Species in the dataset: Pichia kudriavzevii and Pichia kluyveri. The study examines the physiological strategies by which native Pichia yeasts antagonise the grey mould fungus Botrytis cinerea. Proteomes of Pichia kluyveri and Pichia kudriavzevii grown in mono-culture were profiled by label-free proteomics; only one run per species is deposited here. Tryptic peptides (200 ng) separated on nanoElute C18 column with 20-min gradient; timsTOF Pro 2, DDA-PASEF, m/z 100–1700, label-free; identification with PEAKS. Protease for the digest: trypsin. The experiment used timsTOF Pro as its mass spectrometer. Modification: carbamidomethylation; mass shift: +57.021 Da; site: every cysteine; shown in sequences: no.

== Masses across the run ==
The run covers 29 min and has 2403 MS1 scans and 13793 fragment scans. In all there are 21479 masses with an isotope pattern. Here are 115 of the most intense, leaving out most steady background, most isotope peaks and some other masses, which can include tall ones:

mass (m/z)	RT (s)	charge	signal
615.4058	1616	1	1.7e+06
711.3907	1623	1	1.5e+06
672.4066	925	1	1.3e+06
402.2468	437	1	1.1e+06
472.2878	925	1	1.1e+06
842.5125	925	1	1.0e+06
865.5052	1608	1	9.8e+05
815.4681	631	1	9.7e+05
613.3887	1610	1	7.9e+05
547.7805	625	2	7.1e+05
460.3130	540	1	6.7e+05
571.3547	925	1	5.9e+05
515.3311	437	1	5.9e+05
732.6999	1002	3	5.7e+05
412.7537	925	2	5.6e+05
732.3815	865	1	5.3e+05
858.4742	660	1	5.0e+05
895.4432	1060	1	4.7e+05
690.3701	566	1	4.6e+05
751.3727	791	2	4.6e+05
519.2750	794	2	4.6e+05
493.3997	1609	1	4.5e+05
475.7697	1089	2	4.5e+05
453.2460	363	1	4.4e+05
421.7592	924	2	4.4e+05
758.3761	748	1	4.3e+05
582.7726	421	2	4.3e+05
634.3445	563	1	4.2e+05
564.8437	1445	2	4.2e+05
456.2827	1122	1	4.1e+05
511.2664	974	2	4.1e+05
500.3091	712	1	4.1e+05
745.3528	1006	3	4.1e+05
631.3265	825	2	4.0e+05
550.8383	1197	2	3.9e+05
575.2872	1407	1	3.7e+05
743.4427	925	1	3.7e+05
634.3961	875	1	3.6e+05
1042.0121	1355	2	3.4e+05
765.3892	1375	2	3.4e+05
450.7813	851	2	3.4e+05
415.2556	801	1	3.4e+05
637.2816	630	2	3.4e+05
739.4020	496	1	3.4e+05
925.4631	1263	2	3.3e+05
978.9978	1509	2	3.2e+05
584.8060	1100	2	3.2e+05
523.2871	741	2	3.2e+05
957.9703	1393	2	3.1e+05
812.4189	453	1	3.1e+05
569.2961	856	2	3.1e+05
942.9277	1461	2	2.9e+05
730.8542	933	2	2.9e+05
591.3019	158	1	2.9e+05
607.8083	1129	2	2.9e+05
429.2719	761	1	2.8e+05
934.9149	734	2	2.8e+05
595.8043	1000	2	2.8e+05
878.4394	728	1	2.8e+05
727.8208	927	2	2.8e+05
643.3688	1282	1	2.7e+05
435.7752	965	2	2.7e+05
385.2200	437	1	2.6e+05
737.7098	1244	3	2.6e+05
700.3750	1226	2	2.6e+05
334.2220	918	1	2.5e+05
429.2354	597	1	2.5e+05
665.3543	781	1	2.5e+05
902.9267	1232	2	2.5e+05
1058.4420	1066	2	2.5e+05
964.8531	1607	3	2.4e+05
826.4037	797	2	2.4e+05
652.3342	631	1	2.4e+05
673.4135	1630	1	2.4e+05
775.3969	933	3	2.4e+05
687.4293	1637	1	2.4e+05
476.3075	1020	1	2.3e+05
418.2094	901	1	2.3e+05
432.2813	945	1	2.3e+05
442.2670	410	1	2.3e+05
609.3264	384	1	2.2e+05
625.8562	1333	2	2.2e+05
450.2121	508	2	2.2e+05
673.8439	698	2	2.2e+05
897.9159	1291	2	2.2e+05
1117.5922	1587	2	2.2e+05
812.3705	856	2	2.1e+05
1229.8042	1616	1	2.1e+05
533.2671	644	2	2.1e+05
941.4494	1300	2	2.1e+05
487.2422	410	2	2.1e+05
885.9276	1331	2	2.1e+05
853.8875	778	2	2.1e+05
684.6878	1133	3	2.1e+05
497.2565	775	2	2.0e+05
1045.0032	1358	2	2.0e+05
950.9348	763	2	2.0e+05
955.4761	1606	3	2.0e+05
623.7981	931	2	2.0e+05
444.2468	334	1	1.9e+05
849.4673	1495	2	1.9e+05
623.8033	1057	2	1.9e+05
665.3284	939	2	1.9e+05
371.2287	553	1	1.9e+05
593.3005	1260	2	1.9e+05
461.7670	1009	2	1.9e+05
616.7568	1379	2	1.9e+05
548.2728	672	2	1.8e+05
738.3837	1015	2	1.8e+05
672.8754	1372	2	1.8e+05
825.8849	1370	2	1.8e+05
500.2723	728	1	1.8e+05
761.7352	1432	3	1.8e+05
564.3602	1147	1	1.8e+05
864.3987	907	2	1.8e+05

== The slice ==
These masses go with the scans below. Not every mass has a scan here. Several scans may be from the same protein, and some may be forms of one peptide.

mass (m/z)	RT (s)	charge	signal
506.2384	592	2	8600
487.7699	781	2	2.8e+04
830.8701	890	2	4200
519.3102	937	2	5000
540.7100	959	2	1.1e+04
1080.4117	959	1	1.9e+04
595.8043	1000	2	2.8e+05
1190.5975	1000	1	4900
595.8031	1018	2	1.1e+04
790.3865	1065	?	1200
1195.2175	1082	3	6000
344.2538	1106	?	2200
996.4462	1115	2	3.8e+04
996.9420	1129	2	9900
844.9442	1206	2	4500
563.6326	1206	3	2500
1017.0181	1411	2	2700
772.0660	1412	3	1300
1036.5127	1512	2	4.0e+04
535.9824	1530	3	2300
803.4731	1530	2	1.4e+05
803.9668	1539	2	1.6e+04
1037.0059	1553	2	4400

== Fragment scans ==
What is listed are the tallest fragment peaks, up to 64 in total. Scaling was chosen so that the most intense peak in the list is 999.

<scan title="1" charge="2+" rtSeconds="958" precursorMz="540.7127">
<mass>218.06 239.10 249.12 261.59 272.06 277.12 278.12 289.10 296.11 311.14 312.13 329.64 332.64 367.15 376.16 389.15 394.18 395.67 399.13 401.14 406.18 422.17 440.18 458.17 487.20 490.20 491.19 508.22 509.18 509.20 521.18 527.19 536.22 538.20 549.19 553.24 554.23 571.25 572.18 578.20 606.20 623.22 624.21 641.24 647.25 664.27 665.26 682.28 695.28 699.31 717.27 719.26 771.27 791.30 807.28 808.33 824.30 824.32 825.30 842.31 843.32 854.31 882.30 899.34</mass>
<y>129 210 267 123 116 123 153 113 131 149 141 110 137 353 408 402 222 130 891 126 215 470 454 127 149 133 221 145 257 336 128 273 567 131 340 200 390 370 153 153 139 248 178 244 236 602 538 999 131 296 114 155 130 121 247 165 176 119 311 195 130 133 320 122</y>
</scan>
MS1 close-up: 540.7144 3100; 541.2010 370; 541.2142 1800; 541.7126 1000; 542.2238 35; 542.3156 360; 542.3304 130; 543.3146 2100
Putative peptide: EFYNQCGY (confidence 99%)
Marked peaks: y2 = 239.10, a2 = 249.12, b2 = 277.12, QC internal = 289.10, FY internal = 311.14, y3 = 399.13, b3-H2O = 422.17, b3 = 440.18, y4 = 527.19, b4-H2O = 536.22, FYNQ internal = 553.24, b4 = 554.23, y5-NH3 = 624.21, y5 = 641.24, b5-H2O = 664.27, b5-NH3 = 665.26, b5 = 682.28, b6-H2O = 824.30, b6-NH3 = 825.30, b6 = 842.31, b7-NH3 = 882.30, b7 = 899.34

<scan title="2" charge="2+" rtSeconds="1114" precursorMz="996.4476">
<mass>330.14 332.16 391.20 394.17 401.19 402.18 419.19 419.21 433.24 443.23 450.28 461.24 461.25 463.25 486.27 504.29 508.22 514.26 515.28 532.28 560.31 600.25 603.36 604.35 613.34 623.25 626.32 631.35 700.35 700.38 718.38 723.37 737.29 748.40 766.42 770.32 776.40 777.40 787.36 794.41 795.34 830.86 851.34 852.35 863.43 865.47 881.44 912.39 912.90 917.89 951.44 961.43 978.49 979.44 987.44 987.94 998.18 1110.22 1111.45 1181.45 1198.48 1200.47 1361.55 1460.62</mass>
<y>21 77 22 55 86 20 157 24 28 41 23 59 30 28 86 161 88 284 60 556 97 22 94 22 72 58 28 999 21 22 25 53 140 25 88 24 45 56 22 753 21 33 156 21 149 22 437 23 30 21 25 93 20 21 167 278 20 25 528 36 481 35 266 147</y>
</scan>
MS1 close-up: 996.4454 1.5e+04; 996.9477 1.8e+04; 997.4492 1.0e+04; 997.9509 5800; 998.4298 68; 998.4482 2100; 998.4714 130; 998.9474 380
Putative peptide: APYSIVYSPYNNDNSCK (confidence 99%)
Marked peaks: b3 = 332.16, a4 = 391.20, y3 = 394.17, b4-H2O = 401.19, b4 = 419.19, PYSI internal = 461.24, a5 = 504.29, y4 = 508.22, b5-H2O = 514.26, b5 = 532.28, PYSIV internal = 560.31, b6-H2O = 613.34, y5 = 623.25, b6 = 631.35, PYSIVY internal = 723.37, y6 = 737.29, a7 = 766.42, b7-H2O = 776.40, y13^2 = 787.36, b7 = 794.41, y14^2 = 830.86, y7 = 851.34, b8-H2O = 863.43, b8 = 881.44, y15^2 = 912.39, y15^2 13C = 912.90, b9 = 978.49, prec-H2O^2 = 987.44, prec-NH3^2 = 987.94, y9 = 1111.45, y10-NH3 = 1181.45, y10 = 1198.48, y11 = 1361.55, y12 = 1460.62

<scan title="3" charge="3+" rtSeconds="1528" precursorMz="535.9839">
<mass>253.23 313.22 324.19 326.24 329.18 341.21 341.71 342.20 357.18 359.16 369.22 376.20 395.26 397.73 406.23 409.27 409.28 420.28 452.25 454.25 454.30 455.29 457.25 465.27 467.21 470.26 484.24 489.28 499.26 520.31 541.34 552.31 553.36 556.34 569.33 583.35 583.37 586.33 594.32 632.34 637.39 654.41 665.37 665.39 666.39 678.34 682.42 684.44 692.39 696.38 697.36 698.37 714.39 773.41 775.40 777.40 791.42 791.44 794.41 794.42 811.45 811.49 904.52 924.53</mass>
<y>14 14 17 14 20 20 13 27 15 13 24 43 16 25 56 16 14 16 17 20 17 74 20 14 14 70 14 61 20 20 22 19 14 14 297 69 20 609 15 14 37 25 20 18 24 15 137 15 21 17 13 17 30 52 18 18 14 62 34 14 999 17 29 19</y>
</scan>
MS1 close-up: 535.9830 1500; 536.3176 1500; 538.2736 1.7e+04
Putative peptide: LVELNIIPQPLNSR (confidence 99%)
Marked peaks: b3-H2O = 324.19, b3 = 342.20, ELN internal = 357.18, y3-NH3 = 359.16, y3 = 376.20, y7^2 = 406.23, y8-NH3^2 = 454.25, b4 = 455.29, ELNI internal = 470.26, y4 = 489.28, a5 = 541.34, b5-NH3 = 552.31, b5 = 569.33, y5 = 586.33, b6-NH3 = 665.39, b6 = 682.42, y6-H2O = 696.38, y6-NH3 = 697.36, y6 = 714.39, y7-NH3 = 794.42, y7 = 811.45, y8 = 924.53

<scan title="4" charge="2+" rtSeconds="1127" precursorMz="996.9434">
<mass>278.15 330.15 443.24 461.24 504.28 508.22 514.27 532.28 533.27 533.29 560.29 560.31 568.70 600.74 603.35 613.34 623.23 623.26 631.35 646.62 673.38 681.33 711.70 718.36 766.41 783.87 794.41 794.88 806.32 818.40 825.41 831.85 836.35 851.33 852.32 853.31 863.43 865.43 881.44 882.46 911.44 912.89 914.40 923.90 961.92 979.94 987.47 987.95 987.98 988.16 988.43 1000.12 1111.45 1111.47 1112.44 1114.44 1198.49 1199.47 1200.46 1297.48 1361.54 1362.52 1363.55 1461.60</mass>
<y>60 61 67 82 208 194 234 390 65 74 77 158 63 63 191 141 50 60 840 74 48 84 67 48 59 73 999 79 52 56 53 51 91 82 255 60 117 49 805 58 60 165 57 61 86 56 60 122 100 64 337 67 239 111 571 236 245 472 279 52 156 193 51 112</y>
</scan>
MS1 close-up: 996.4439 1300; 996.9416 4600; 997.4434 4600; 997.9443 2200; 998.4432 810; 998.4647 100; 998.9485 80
Compared with scan 2, this peptide measures about 0.99 Da heavier. Recurring here: that scan's b5, b6, b7, b8, y4 and y5. Shifted by that mass: scan 2's y7 to 852.32, y9 to 1112.44, y10 to 1199.47, y11 to 1362.52, y12 to 1461.60.
Putative peptide: APYSIVYSPYNN(deam)DNSCK (confidence 55%) / APYSIVYSPYN(deam)NDNSCK (confidence 40%)
Localization is not certain.
Marked peaks (best match): PYSI internal = 461.24, y4 = 508.22, b5-H2O = 514.27, b5 = 532.28, PYSIV internal = 560.31, a6 = 603.35, b6-H2O = 613.34, y5 = 623.26, b6 = 631.35, a7 = 766.41, b7 = 794.41, y7 = 852.32, b8-H2O = 863.43, b8 = 881.44, y15^2 = 912.89, prec-NH3^2 = 988.43, y9 = 1112.44, y10 = 1199.47, y11 = 1362.52, y12 = 1461.60

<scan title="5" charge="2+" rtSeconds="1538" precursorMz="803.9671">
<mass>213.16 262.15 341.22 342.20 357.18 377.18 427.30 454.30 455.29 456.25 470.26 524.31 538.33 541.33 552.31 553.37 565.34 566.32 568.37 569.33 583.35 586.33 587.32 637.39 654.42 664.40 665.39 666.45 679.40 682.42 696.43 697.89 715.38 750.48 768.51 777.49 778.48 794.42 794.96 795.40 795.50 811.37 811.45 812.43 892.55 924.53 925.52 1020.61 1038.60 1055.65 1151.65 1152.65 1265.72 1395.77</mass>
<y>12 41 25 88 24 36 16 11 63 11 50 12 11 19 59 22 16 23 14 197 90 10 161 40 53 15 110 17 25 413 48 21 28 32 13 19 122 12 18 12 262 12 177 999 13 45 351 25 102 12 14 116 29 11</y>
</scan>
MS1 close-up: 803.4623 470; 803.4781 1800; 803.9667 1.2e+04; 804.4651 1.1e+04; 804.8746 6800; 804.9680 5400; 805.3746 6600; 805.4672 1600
Against scan 3, this peptide measures about 0.99 Da heavier. The peaks in common include that scan's b3, b4, b5 and b6. Shifted by that mass: scan 3's y3 to 377.18, y5 to 587.32, y6 to 715.38, y7 to 812.43, y8 to 925.52.
Putative peptide: LVELNIIPQPLN(deam)SR (confidence 98%)
Marked peaks: b2 = 213.16, y2 = 262.15, LNI internal = 341.22, b3 = 342.20, ELN internal = 357.18, y3 = 377.18, LNII internal = 454.30, b4 = 455.29, VELN internal = 456.25, ELNI internal = 470.26, a5 = 541.33, b5-NH3 = 552.31, b5 = 569.33, y5 = 587.32, a6 = 654.42, b6-H2O = 664.40, b6-NH3 = 665.39, b6 = 682.42, y12^2 = 697.89, y6 = 715.38, b7-H2O = 777.49, b7-NH3 = 778.48, y7-H2O = 794.42, prec-H2O^2 = 794.96, y7-NH3 = 795.40, b7 = 795.50, y7 = 812.43, b8 = 892.55, y8 = 925.52, b9 = 1020.61, y9 = 1038.60, y10 = 1152.65, y11 = 1265.72

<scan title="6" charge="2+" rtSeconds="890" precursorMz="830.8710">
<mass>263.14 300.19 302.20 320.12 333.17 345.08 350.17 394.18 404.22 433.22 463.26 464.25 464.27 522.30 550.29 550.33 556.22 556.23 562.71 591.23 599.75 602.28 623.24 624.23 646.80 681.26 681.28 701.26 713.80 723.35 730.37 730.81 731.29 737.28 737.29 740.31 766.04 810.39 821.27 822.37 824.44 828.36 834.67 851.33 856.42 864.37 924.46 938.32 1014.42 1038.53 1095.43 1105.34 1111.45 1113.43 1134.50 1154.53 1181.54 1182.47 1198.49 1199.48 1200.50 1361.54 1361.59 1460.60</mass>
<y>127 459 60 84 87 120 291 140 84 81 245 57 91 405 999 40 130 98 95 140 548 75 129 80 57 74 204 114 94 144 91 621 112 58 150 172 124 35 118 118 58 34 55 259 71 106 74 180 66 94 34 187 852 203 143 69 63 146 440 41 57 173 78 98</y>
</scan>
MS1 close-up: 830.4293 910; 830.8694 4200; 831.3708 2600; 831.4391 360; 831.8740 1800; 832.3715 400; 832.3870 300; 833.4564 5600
Against scan 2, this peptide measures about 331.15 Da lighter. The peaks in common include scan 2's y3, y5, y6, y7, y9, y10, y11 and y12. Moved by the same mass: scan 2's b6 to 300.19 (b3 here), b7 to 463.26 (b4 here), b8 to 550.29 (b5 here).
Putative peptide: SIVYSPYNNDNSCK (confidence 99%)
Marked peaks: b3 = 300.19, VYS internal = 350.17, y3 = 394.18, b4 = 463.26, b5 = 550.29, y9^2 = 556.22, y10-NH3^2 = 591.23, y10^2 = 599.75, y5 = 623.24, y11^2 = 681.28, y12^2 = 730.81, y6 = 737.29, b7 = 810.39, y7 = 851.33, b8 = 924.46, y9 = 1111.45, y10 = 1198.49, y11 = 1361.54, y12 = 1460.60

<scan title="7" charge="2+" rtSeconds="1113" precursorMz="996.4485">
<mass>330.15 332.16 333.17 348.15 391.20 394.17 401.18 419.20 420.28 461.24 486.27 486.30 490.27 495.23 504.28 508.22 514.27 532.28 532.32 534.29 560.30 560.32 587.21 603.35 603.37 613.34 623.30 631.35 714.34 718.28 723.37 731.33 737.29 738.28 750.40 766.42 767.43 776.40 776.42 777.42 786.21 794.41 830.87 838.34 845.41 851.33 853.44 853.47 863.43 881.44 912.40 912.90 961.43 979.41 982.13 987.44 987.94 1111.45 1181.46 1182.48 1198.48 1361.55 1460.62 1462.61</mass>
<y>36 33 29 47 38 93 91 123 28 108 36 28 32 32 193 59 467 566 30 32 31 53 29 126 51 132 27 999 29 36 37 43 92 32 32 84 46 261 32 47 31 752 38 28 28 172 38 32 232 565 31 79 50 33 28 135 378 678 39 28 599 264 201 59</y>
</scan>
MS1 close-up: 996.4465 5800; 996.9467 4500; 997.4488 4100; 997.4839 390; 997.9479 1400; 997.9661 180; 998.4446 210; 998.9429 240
The same precursor as scan 2 and at about the same time. The peaks in common include that scan's y6, y7, y9, y10, y11, y12, y14^2 and y15^2.
Putative peptide: APYSIVYSPYNNDNSCK (confidence 99%)
Marked peaks: b3 = 332.16, a4 = 391.20, y3 = 394.17, b4-H2O = 401.18, b4 = 419.20, a5 = 504.28, y4 = 508.22, b5-H2O = 514.27, b5 = 532.28, a6 = 603.35, b6-H2O = 613.34, b6 = 631.35, PYNNDN internal = 718.28, PYSIVY internal = 723.37, y6 = 737.29, a7 = 766.42, b7-H2O = 776.40, b7 = 794.41, y14^2 = 830.87, y7 = 851.33, b8-H2O = 863.43, b8 = 881.44, y15^2 = 912.40, prec-H2O^2 = 987.44, prec-NH3^2 = 987.94, y9 = 1111.45, y10-NH3 = 1181.46, y10 = 1198.48, y11 = 1361.55, y12 = 1460.62

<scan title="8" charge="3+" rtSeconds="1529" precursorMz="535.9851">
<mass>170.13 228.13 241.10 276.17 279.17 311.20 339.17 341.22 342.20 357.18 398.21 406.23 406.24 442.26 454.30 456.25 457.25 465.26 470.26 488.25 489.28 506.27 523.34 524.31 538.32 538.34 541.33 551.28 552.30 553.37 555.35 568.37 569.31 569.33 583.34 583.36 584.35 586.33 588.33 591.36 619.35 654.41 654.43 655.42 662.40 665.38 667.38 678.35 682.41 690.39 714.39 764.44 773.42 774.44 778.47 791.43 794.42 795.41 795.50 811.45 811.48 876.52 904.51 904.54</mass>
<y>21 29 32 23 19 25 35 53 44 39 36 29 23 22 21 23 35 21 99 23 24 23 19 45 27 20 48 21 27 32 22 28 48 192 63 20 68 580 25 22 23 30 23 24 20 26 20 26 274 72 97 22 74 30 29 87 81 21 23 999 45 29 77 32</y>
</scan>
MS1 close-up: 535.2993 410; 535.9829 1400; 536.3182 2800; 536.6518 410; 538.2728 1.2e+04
Same precursor as scan 3 and at about the same time. The peaks in common include that scan's b3, b5, b6, y4, y5, y6, y7 and y7^2.
Putative peptide: LVELNIIPQPLNSR (confidence 99%)
Marked peaks: LN internal = 228.13, LNI internal = 341.22, b3 = 342.20, y7^2 = 406.23, LNII internal = 454.30, VELN internal = 456.25, y12^3 = 465.26, ELNI internal = 470.26, y4 = 489.28, a5 = 541.33, b5-NH3 = 552.30, y5-NH3 = 569.31, b5 = 569.33, y5 = 586.33, b6-NH3 = 665.38, b6 = 682.41, y6 = 714.39, b7-NH3 = 778.47, y7-NH3 = 794.42, b7 = 795.50, y7 = 811.45

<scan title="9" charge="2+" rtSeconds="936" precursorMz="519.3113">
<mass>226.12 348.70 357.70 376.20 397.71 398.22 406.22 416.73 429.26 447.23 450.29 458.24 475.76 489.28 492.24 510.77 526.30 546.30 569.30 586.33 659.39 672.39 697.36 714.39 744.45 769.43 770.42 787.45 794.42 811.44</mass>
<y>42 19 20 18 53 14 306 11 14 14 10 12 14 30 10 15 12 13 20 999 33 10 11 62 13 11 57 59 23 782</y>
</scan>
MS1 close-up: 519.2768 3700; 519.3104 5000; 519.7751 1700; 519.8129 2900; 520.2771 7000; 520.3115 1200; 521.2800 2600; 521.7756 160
Compared with scan 3, this peptide measures about 568.32 Da lighter. The peaks in common include scan 3's y3, y4, y5, y6, y7 and y7^2.
Putative peptide: IIPQPLNSR (confidence 99%)
Marked peaks: PQ internal = 226.12, y6-H2O^2 = 348.70, y6^2 = 357.70, y3 = 376.20, y7-NH3^2 = 397.71, y7^2 = 406.22, y4 = 489.28, y5-NH3 = 569.30, y5 = 586.33, y6-NH3 = 697.36, y6 = 714.39, y7-NH3 = 794.42, y7 = 811.44

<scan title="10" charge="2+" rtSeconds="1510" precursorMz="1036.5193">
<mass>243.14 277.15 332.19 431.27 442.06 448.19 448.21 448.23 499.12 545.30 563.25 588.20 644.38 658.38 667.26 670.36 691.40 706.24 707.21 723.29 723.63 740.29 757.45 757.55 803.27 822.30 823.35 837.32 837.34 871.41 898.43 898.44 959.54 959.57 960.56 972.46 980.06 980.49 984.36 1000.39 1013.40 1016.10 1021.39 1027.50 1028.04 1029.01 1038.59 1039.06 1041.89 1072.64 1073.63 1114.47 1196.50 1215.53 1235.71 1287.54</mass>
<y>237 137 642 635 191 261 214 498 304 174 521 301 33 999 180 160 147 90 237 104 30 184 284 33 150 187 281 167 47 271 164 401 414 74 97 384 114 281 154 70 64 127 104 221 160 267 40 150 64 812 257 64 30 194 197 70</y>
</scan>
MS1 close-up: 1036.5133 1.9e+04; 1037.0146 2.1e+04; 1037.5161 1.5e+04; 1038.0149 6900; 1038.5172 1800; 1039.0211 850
Putative peptide: IYGNDCNYLTTVLNVANK (confidence 99%)
Marked peaks: y2-H2O = 243.14, b2 = 277.15, y3 = 332.19, y4 = 431.27, b4 = 448.21, y5 = 545.30, b5 = 563.25, y6 = 658.38, b6-NH3 = 706.24, b6 = 723.29, y7 = 757.45, b7 = 837.32, y16^2 = 898.44, y9 = 959.54, b8 = 1000.39, prec-H2O^2 = 1027.50, y10 = 1072.64, b10-H2O = 1196.50, y11 = 1235.71

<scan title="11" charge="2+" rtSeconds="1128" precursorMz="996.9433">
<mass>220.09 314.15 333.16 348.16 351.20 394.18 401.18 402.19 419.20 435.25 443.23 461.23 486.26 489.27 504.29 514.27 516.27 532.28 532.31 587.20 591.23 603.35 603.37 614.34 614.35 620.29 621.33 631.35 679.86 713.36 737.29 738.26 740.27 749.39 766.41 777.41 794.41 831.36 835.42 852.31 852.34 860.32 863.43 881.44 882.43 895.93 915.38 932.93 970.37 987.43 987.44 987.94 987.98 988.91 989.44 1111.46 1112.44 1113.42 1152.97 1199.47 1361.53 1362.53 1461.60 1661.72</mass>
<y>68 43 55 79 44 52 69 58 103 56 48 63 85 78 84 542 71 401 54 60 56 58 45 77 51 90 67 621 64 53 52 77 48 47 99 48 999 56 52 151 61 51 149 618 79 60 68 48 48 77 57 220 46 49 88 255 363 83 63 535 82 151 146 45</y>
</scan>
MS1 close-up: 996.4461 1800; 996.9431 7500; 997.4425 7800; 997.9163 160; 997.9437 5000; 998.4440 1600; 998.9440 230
Against scan 7, this peptide measures about 0.99 Da heavier. The peaks in common include scan 7's b4, b5, b6, b7, b8, y3 and y6. Moved by the same mass: that scan's y7 to 852.31, y9 to 1112.44, y10 to 1199.47, y11 to 1362.53, y12 to 1461.60.
Putative peptide: APYSIVYSPYN(deam)NDNSCK (confidence 60%) / APYSIVYSPYNNDN(deam)SCK (confidence 20%) / APYSIVYSPYNN(deam)DNSCK (confidence 20%)
Localization is not certain.
Marked peaks (best match): b3-H2O = 314.15, PYS internal = 348.16, y3 = 394.18, b4-H2O = 401.18, b4 = 419.20, b5-H2O = 514.27, b5 = 532.28, y10-H2O^2 = 591.23, b6 = 631.35, y6 = 737.29, b7 = 794.41, y14^2 = 831.36, y7 = 852.31, b8-H2O = 863.43, b8 = 881.44, prec-H2O^2 = 987.94, y9 = 1112.44, y10 = 1199.47, y11 = 1362.53, y12 = 1461.60, y14 = 1661.72

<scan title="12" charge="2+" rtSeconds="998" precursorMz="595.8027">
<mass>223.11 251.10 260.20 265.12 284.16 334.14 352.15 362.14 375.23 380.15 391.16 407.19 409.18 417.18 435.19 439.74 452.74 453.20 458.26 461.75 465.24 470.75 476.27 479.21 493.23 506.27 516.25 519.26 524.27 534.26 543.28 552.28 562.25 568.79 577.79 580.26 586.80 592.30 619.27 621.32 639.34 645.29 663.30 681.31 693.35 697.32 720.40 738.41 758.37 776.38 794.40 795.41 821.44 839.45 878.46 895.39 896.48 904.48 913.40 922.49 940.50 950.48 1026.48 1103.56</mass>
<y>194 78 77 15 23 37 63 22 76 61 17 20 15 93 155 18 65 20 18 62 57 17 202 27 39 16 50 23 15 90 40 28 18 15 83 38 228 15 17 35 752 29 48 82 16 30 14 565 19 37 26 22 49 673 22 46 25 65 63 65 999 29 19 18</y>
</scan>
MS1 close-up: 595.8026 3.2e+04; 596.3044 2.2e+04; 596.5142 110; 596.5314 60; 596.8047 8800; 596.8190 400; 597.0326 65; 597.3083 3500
Putative peptide: SYTTVYTDLK (confidence 99%)
Marked peaks: a2 = 223.11, b2 = 251.10, y2 = 260.20, YT internal = 265.12, b3-H2O = 334.14, b3 = 352.15, YTD-H2O internal = 362.14, y3 = 375.23, YTD internal = 380.15, b4-H2O = 435.19, b4 = 453.20, y4-H2O = 458.26, y8-H2O^2 = 461.75, YTTV internal = 465.24, y8^2 = 470.75, y4 = 476.27, VYTD internal = 479.21, YTDL internal = 493.23, b5-H2O = 534.26, y9-H2O^2 = 543.28, prec-H2O^2 = 586.80, y5-H2O = 621.32, y5 = 639.34, b6-H2O = 697.32, y6-H2O = 720.40, y6 = 738.41, y7-H2O = 821.44, y7 = 839.45, b8-H2O = 913.40, y8-H2O = 922.49, y8 = 940.50, b9-H2O = 1026.48, y9 = 1103.56

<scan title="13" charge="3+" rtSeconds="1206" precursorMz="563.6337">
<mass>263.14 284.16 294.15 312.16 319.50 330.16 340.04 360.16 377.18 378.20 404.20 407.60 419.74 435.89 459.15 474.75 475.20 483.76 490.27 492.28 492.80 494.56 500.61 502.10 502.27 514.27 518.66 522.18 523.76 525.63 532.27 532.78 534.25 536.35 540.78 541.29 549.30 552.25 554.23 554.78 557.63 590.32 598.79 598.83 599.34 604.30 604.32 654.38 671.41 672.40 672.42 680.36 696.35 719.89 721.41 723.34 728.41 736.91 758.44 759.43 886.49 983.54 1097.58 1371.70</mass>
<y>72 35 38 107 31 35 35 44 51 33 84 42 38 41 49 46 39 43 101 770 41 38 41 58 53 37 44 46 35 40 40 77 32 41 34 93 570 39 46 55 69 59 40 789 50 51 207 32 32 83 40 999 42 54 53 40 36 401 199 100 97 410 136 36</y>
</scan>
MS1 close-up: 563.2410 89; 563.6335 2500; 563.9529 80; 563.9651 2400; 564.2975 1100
Putative peptide: DTLYVNPQSHFVIR (confidence 99%)
Marked peaks: YV internal = 263.14, b3-H2O = 312.16, b3 = 330.16, TLY internal = 378.20, y8-NH3^2 = 483.76, LYVN internal = 490.27, y8^2 = 492.28, y9-NH3^2 = 540.78, y9^2 = 549.30, prec-H2O^3 = 557.63, y10-NH3^2 = 590.32, y10^2 = 598.83, y5-NH3 = 654.38, y5 = 671.41, y11^2 = 680.36, PQSHFV internal = 696.35, y12-NH3^2 = 728.41, y12^2 = 736.91, y6 = 758.44, y7 = 886.49, y8 = 983.54, y9 = 1097.58

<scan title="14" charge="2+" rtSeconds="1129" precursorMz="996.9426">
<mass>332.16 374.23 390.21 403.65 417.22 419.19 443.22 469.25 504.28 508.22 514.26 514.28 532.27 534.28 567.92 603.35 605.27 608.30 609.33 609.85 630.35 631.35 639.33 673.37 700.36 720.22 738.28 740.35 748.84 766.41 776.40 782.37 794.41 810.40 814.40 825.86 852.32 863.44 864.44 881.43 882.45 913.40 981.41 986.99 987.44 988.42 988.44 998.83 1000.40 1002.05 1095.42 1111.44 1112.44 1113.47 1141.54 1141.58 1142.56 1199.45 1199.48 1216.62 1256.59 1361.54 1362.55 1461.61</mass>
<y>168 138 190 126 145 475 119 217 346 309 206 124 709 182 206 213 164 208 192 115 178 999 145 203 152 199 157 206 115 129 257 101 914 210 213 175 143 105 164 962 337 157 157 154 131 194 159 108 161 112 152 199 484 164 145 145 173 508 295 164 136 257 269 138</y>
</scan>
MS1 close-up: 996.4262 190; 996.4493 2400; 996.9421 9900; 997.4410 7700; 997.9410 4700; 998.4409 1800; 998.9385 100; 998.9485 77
Against scan 7, this peptide measures about 0.99 Da heavier. Recurring here: scan 7's b3, b4, b5, b6, b7, b8 and y4. Moved by the same mass: that scan's y6 to 738.28, y7 to 852.32, y9 to 1112.44, y10 to 1199.45, y11 to 1362.55.
Putative peptide: APYSIVYSPYNN(deam)DNSCK (confidence 70%) / APYSIVYSPYN(deam)NDNSCK (confidence 20%) / APYSIVYSPYNNDN(deam)SCK (confidence 5%)
Localization is not certain.
Marked peaks (best match): b3 = 332.16, b4 = 419.19, a5 = 504.28, y4 = 508.22, b5-H2O = 514.26, b5 = 532.27, a6 = 603.35, b6 = 631.35, y6 = 738.28, a7 = 766.41, b7-H2O = 776.40, b7 = 794.41, y7 = 852.32, b8-H2O = 863.44, b8 = 881.43, prec-NH3^2 = 988.42, y9-NH3 = 1095.42, y9 = 1112.44, b10 = 1141.54, y10 = 1199.45, y11 = 1362.55, y12 = 1461.61

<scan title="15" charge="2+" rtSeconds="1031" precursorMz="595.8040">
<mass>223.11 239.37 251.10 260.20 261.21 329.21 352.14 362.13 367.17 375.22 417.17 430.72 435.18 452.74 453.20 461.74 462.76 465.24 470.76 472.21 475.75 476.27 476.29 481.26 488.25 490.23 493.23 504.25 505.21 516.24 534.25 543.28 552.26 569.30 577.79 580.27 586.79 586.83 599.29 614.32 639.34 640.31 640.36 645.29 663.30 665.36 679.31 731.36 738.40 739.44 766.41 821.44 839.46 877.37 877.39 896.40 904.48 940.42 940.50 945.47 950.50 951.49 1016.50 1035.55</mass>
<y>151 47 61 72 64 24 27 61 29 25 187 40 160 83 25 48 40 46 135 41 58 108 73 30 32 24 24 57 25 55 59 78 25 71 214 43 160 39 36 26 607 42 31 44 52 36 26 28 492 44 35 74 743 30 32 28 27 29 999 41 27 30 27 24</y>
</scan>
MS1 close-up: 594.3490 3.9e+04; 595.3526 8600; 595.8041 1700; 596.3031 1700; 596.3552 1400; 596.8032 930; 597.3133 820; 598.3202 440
The same precursor as scan 12. Shared peaks include that scan's y2, y3, y4, y5, y6, y7, y8 and y8^2.
Putative peptide: SYTTVYTDLK (confidence 99%)
Marked peaks: a2 = 223.11, b2 = 251.10, y2 = 260.20, b3 = 352.14, y3 = 375.22, b4-H2O = 435.18, b4 = 453.20, y8-H2O^2 = 461.74, YTTV internal = 465.24, y8^2 = 470.76, y4 = 476.27, YTDL internal = 493.23, b5-H2O = 534.25, y9-H2O^2 = 543.28, b5 = 552.26, prec-H2O^2 = 586.79, y5 = 639.34, y6 = 738.40, y7-H2O = 821.44, y7 = 839.46, y8 = 940.50

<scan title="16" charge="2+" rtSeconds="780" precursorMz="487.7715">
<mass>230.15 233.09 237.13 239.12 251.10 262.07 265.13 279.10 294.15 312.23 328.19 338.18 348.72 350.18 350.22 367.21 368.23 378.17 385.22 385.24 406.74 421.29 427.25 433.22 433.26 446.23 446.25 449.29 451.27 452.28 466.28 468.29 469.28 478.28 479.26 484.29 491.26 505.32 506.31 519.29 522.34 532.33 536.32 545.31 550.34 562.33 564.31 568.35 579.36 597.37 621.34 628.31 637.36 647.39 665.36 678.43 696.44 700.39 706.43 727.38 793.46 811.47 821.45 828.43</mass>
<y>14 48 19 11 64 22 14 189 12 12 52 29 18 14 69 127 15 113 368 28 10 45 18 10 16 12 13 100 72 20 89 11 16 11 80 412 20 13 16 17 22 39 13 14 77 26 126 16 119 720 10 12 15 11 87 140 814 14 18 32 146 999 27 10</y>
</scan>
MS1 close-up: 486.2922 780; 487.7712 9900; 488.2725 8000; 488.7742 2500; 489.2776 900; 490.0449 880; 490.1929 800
Putative peptide: YDVLVHTK (confidence 99%)
Marked peaks: y2-H2O = 230.15, VH internal = 237.13, a2 = 251.10, b2 = 279.10, VLV internal = 312.23, DVL internal = 328.19, VHT internal = 338.18, y6^2 = 348.72, a3 = 350.18, LVH internal = 350.22, y3-H2O = 367.21, b3 = 378.17, y3 = 385.22, DVLV internal = 427.25, VLVH internal = 449.29, LVHT internal = 451.27, y4-H2O = 466.28, prec-NH3^2 = 479.26, y4 = 484.29, b4 = 491.26, y5-H2O = 579.36, y5 = 597.37, y6-H2O = 678.43, y6 = 696.44, b6 = 727.38, y7-H2O = 793.46, y7 = 811.47, b7 = 828.43

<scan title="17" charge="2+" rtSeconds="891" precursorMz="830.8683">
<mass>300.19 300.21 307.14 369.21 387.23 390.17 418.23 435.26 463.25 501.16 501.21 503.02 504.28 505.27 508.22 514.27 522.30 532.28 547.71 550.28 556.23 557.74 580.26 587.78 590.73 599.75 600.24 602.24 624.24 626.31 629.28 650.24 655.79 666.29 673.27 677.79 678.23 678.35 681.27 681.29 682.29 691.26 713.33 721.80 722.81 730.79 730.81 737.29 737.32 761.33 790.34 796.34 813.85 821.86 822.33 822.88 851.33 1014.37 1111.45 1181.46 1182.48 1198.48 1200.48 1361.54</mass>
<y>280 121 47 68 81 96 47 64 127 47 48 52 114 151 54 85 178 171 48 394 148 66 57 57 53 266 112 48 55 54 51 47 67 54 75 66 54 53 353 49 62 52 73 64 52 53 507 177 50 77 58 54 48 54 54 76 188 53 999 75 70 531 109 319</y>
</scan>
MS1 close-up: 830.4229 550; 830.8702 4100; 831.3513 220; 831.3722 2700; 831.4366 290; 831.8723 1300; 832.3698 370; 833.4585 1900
The same precursor as scan 6 and at about the same time. Shared peaks include that scan's y7, y9, y9^2, y10, y10^2, y11, y11^2 and y12^2.
Putative peptide: SIVYSPYNNDNSCK (confidence 99%)
Marked peaks: b3 = 300.19, y2 = 307.14, a4 = 435.26, b4 = 463.25, y4 = 508.22, b5-H2O = 532.28, y9-NH3^2 = 547.71, b5 = 550.28, y9^2 = 556.23, y10-H2O^2 = 590.73, y10^2 = 599.75, y11^2 = 681.27, y12-H2O^2 = 721.80, y12^2 = 730.81, y6 = 737.29, prec-H2O^2 = 821.86, y7 = 851.33, y9 = 1111.45, y10-NH3 = 1181.46, y10 = 1198.48, y11 = 1361.54

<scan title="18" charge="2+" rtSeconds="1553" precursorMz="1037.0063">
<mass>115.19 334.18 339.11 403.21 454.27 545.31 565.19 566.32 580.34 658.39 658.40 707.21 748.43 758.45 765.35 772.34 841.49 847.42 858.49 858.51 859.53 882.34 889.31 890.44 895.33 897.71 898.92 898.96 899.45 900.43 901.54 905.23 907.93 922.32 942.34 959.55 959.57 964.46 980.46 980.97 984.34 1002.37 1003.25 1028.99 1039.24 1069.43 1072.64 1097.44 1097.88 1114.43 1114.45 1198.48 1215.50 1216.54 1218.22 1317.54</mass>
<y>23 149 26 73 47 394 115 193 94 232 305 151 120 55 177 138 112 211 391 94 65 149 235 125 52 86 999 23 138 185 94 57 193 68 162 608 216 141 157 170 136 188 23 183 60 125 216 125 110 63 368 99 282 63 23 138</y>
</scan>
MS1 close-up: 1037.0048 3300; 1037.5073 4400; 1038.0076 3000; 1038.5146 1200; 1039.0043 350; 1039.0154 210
Compared with scan 10, this peptide measures about 0.97 Da heavier. Recurring here: that scan's y5, y6, y9 and y10. Shifted by that mass, divided by the ion's charge: scan 10's y16^2 to 898.92.
Putative peptide: IYGN(deam)DCNYLTTVLNVANK (confidence 60%) / IYGNDCN(deam)YLTTVLNVANK (confidence 20%)
Localization is not certain.
Marked peaks (best match): b3 = 334.18, y5 = 545.31, y6 = 658.39, y8-NH3 = 841.49, y8 = 858.51, y16^2 = 898.92, y9 = 959.55, y17^2 = 980.46, b8-NH3 = 984.34, y10 = 1072.64, b9-NH3 = 1097.44, b9 = 1114.45, b10-NH3 = 1198.48, b10 = 1215.50

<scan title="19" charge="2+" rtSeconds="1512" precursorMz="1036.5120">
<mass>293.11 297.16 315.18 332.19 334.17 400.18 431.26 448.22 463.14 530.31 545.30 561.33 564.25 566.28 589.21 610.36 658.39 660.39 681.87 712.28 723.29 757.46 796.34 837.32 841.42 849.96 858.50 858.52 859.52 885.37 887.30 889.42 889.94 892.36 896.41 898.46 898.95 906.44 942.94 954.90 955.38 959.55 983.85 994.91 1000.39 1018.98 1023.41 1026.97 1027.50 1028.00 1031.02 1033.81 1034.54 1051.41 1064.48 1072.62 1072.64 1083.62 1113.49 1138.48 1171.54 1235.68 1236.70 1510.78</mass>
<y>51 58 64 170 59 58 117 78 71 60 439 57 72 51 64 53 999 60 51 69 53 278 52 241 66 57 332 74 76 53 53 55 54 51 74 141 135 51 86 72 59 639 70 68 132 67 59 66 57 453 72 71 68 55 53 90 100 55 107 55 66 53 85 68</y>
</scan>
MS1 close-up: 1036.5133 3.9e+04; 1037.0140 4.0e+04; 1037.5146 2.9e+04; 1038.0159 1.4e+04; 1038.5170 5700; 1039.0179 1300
The same precursor as scan 10 and at about the same time. Shared peaks include scan 10's y3, y4, y5, y6, y7, y9, y10 and y11.
Putative peptide: IYGNDCNYLTTVLNVANK (confidence 99%)
Marked peaks: y3 = 332.19, b3 = 334.17, y4 = 431.26, b4 = 448.22, y5 = 545.30, y6 = 658.39, b6 = 723.29, y7 = 757.46, b7 = 837.32, y8 = 858.50, y16-H2O^2 = 889.42, y16-NH3^2 = 889.94, y9 = 959.55, b8 = 1000.39, prec-H2O^2 = 1027.50, prec-NH3^2 = 1028.00, y10 = 1072.64, y11 = 1235.68

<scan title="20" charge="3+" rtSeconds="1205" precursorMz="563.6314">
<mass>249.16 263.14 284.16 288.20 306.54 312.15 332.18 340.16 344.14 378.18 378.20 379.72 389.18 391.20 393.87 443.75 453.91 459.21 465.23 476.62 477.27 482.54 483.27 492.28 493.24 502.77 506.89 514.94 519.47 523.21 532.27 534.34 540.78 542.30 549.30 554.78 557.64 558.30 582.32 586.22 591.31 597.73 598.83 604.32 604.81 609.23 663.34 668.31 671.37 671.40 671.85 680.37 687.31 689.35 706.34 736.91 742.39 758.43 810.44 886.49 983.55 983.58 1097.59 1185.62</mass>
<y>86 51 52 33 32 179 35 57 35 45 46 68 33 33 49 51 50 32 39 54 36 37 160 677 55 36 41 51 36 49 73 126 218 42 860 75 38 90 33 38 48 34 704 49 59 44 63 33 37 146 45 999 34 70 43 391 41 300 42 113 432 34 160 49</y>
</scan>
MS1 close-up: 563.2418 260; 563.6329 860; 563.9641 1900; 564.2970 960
The same precursor as scan 13 and at about the same time. Shared peaks include scan 13's y7, y8, y8^2, y9, y9^2, y10^2, y11^2 and y12^2.
Putative peptide: DTLYVNPQSHFVIR (confidence 99%)
Marked peaks: YV internal = 263.14, y2 = 288.20, b3-H2O = 312.15, TLY internal = 378.20, y6^2 = 379.72, y7^2 = 443.75, TLYV internal = 477.27, y8-H2O^2 = 483.27, y8^2 = 492.28, b4 = 493.24, y4 = 534.34, y9-NH3^2 = 540.78, y9^2 = 549.30, y10^2 = 598.83, y5 = 671.40, y11-NH3^2 = 671.85, y11^2 = 680.37, b6 = 706.34, y12^2 = 736.91, y6 = 758.43, y7 = 886.49, y8 = 983.55, y9 = 1097.59

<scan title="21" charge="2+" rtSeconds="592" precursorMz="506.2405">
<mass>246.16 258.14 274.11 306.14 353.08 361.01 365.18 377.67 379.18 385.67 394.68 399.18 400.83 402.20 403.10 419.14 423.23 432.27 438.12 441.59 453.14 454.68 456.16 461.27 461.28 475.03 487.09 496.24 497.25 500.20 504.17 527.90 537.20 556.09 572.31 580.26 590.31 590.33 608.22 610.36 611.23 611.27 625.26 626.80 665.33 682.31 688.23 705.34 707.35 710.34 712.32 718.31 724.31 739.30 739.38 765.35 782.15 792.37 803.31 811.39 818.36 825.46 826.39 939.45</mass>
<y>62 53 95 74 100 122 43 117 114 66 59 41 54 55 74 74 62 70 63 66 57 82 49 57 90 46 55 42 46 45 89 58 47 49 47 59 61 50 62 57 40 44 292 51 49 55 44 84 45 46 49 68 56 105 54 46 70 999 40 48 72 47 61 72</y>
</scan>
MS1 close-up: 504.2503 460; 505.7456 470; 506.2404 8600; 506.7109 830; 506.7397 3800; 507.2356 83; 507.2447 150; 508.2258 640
Putative peptide: AFSDESVQK via the M+1 peak (confidence 90%)
Marked peaks: y2-NH3 = 258.14, b3 = 306.14, y4 = 461.27, y5 = 590.31, y6 = 705.34, y7 = 792.37

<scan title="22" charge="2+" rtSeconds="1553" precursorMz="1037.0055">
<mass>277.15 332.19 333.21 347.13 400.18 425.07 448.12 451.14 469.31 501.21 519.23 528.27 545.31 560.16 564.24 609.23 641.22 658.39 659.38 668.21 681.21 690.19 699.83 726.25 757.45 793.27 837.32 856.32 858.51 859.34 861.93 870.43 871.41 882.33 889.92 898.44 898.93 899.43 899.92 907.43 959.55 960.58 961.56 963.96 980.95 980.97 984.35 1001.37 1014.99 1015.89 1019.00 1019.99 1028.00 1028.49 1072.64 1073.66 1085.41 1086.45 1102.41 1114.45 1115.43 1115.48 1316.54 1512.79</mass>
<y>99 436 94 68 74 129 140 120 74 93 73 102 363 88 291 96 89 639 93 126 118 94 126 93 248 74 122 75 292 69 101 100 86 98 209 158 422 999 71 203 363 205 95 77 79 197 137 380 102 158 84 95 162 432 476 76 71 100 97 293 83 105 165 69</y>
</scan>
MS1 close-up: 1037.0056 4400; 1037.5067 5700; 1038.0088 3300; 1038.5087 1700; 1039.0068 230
Compared with scan 10, the neutral mass is about 0.97 Da heavier. The peaks in common include scan 10's b2, y3, y5, y6, y7, y9 and y10. Shifted by that mass, divided by the ion's charge: scan 10's b5 to 564.24, b8 to 1001.37, y16^2 to 898.93.
Putative peptide: IYGN(deam)DCNYLTTVLNVANK (confidence 95%)
Marked peaks: b2 = 277.15, y3 = 332.19, y5-NH3 = 528.27, y5 = 545.31, b5 = 564.24, y6 = 658.39, y7 = 757.45, y8 = 858.51, y15^2 = 870.43, y16-H2O^2 = 889.92, y16^2 = 898.93, y9 = 959.55, b8-NH3 = 984.35, b8 = 1001.37, prec-H2O^2 = 1028.00, prec-NH3^2 = 1028.49, y10 = 1072.64, b9 = 1114.45, b11 = 1316.54

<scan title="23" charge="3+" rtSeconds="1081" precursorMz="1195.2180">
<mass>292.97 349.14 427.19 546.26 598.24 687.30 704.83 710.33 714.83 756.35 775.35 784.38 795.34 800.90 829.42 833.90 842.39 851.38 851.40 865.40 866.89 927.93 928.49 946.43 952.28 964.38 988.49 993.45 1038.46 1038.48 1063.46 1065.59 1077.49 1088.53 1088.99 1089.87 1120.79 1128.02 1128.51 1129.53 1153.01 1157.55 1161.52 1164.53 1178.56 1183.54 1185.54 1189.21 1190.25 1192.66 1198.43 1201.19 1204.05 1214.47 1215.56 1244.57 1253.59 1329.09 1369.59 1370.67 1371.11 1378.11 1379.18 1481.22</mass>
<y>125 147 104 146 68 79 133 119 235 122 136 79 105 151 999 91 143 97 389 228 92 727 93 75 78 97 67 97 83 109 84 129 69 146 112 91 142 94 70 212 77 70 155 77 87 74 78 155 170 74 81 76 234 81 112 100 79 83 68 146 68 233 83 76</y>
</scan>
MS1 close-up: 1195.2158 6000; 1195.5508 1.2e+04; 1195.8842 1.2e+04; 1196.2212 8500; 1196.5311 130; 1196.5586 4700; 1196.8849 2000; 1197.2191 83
Putative peptide: QYCGDKDIVVTETGYPSAGNVN(deam)GDNVPSVENQR (confidence 45%) / QYCGDKDIVVTETGYPSAGNVNGDN(deam)VPSVENQR (confidence 15%) / QYCGDKDIVVTETGYPSAGN(deam)VNGDNVPSVENQR (confidence 10%)
Localization is not certain.
Marked peaks (best match): PSAGN internal = 427.19, y4 = 546.26, b12^2 = 704.83, y13^2 = 714.83, b14-NH3^2 = 775.35, y7 = 829.42, b15^2 = 865.40, y18^2 = 927.93, y8 = 928.49, b21^2 = 1128.02, y10 = 1157.55, b10-NH3 = 1161.52, b10 = 1178.56, b22^2 = 1185.54, prec-H2O^3 = 1189.21, y24-NH3^2 = 1244.57, b26-NH3^2 = 1369.59, b26^2 = 1378.11

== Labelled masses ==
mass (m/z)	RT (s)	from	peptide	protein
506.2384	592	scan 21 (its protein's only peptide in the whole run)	AFSDESVQK via the M+1 peak	non-chaperonin molecular chaperone ATPase (A0A099P4B9) (rests on one peptide)
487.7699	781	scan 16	YDVLVHTK	Iron transport multicopper oxidase FET3 (A0A099P6N5)
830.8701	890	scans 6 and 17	SIVYSPYNNDNSCK	Family 17 glucosidase SCW11 (A0A1Z8JHD2)
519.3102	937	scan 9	IIPQPLNSR	Glucan 1,3-beta-glucosidase (A0A1V2LQG4)
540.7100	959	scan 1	EFYNQCGY	Glucan 1,3-beta-glucosidase (A0A1V2LQG4)
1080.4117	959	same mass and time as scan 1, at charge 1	EFYNQCGY	Glucan 1,3-beta-glucosidase (A0A1V2LQG4)
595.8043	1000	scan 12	SYTTVYTDLK	Family 17 glucosidase SCW11 (A0A1Z8JHD2)
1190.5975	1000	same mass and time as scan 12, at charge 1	SYTTVYTDLK	Family 17 glucosidase SCW11 (A0A1Z8JHD2)
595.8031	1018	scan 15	SYTTVYTDLK	Family 17 glucosidase SCW11 (A0A1Z8JHD2)
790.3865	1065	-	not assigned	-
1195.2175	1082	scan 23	QYCGDKDIVVTETGYPSAGNVN(deam)GDNVPSVENQR (only a guess)	Family 17 glucosidase SCW11 (A0A1Z8JHD2), if the peptide is right
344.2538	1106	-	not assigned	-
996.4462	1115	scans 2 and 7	APYSIVYSPYNNDNSCK	Family 17 glucosidase SCW11 (A0A1Z8JHD2)
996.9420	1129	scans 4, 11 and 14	APYSIVYSPYNN(deam)DNSCK (site uncertain)	Family 17 glucosidase SCW11 (A0A1Z8JHD2)
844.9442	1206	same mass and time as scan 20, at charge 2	DTLYVNPQSHFVIR	Iron transport multicopper oxidase FET3 (A0A099P6N5)
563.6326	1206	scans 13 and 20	DTLYVNPQSHFVIR	Iron transport multicopper oxidase FET3 (A0A099P6N5)
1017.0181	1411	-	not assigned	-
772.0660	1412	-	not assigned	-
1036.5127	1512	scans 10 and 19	IYGNDCNYLTTVLNVANK	Family 17 glucosidase SCW11 (A0A1Z8JHD2)
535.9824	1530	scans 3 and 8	LVELNIIPQPLNSR	Glucan 1,3-beta-glucosidase (A0A1V2LQG4)
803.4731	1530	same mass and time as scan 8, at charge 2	LVELNIIPQPLNSR	Glucan 1,3-beta-glucosidase (A0A1V2LQG4)
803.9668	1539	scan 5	LVELNIIPQPLN(deam)SR	Glucan 1,3-beta-glucosidase (A0A1V2LQG4)
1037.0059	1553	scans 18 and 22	IYGN(deam)DCNYLTTVLNVANK	Family 17 glucosidase SCW11 (A0A1Z8JHD2)

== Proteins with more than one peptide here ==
- Scans 1, 3, 5, 8 and 9: 3 peptides of Glucan 1,3-beta-glucosidase (BOH78_1483, A0A1V2LQG4). These scans cover residues 407-428 of its 428 residues.
- Scans 2, 4, 6, 7, 10, 11, 12, 14, 15, 17, 19 and 22: 4 peptides of Family 17 glucosidase SCW11 (CAS74_005119, A0A1Z8JHD2). These scans cover residues 402-428 and 440-457 of its 670 residues. Scans 18 and 23 may belong here too.
- Scans 13, 16 and 20: 2 peptides of Iron transport multicopper oxidase FET3 (JL09_g929, A0A099P6N5). These scans cover residues 638-645 and 838-851 of its 1013 residues.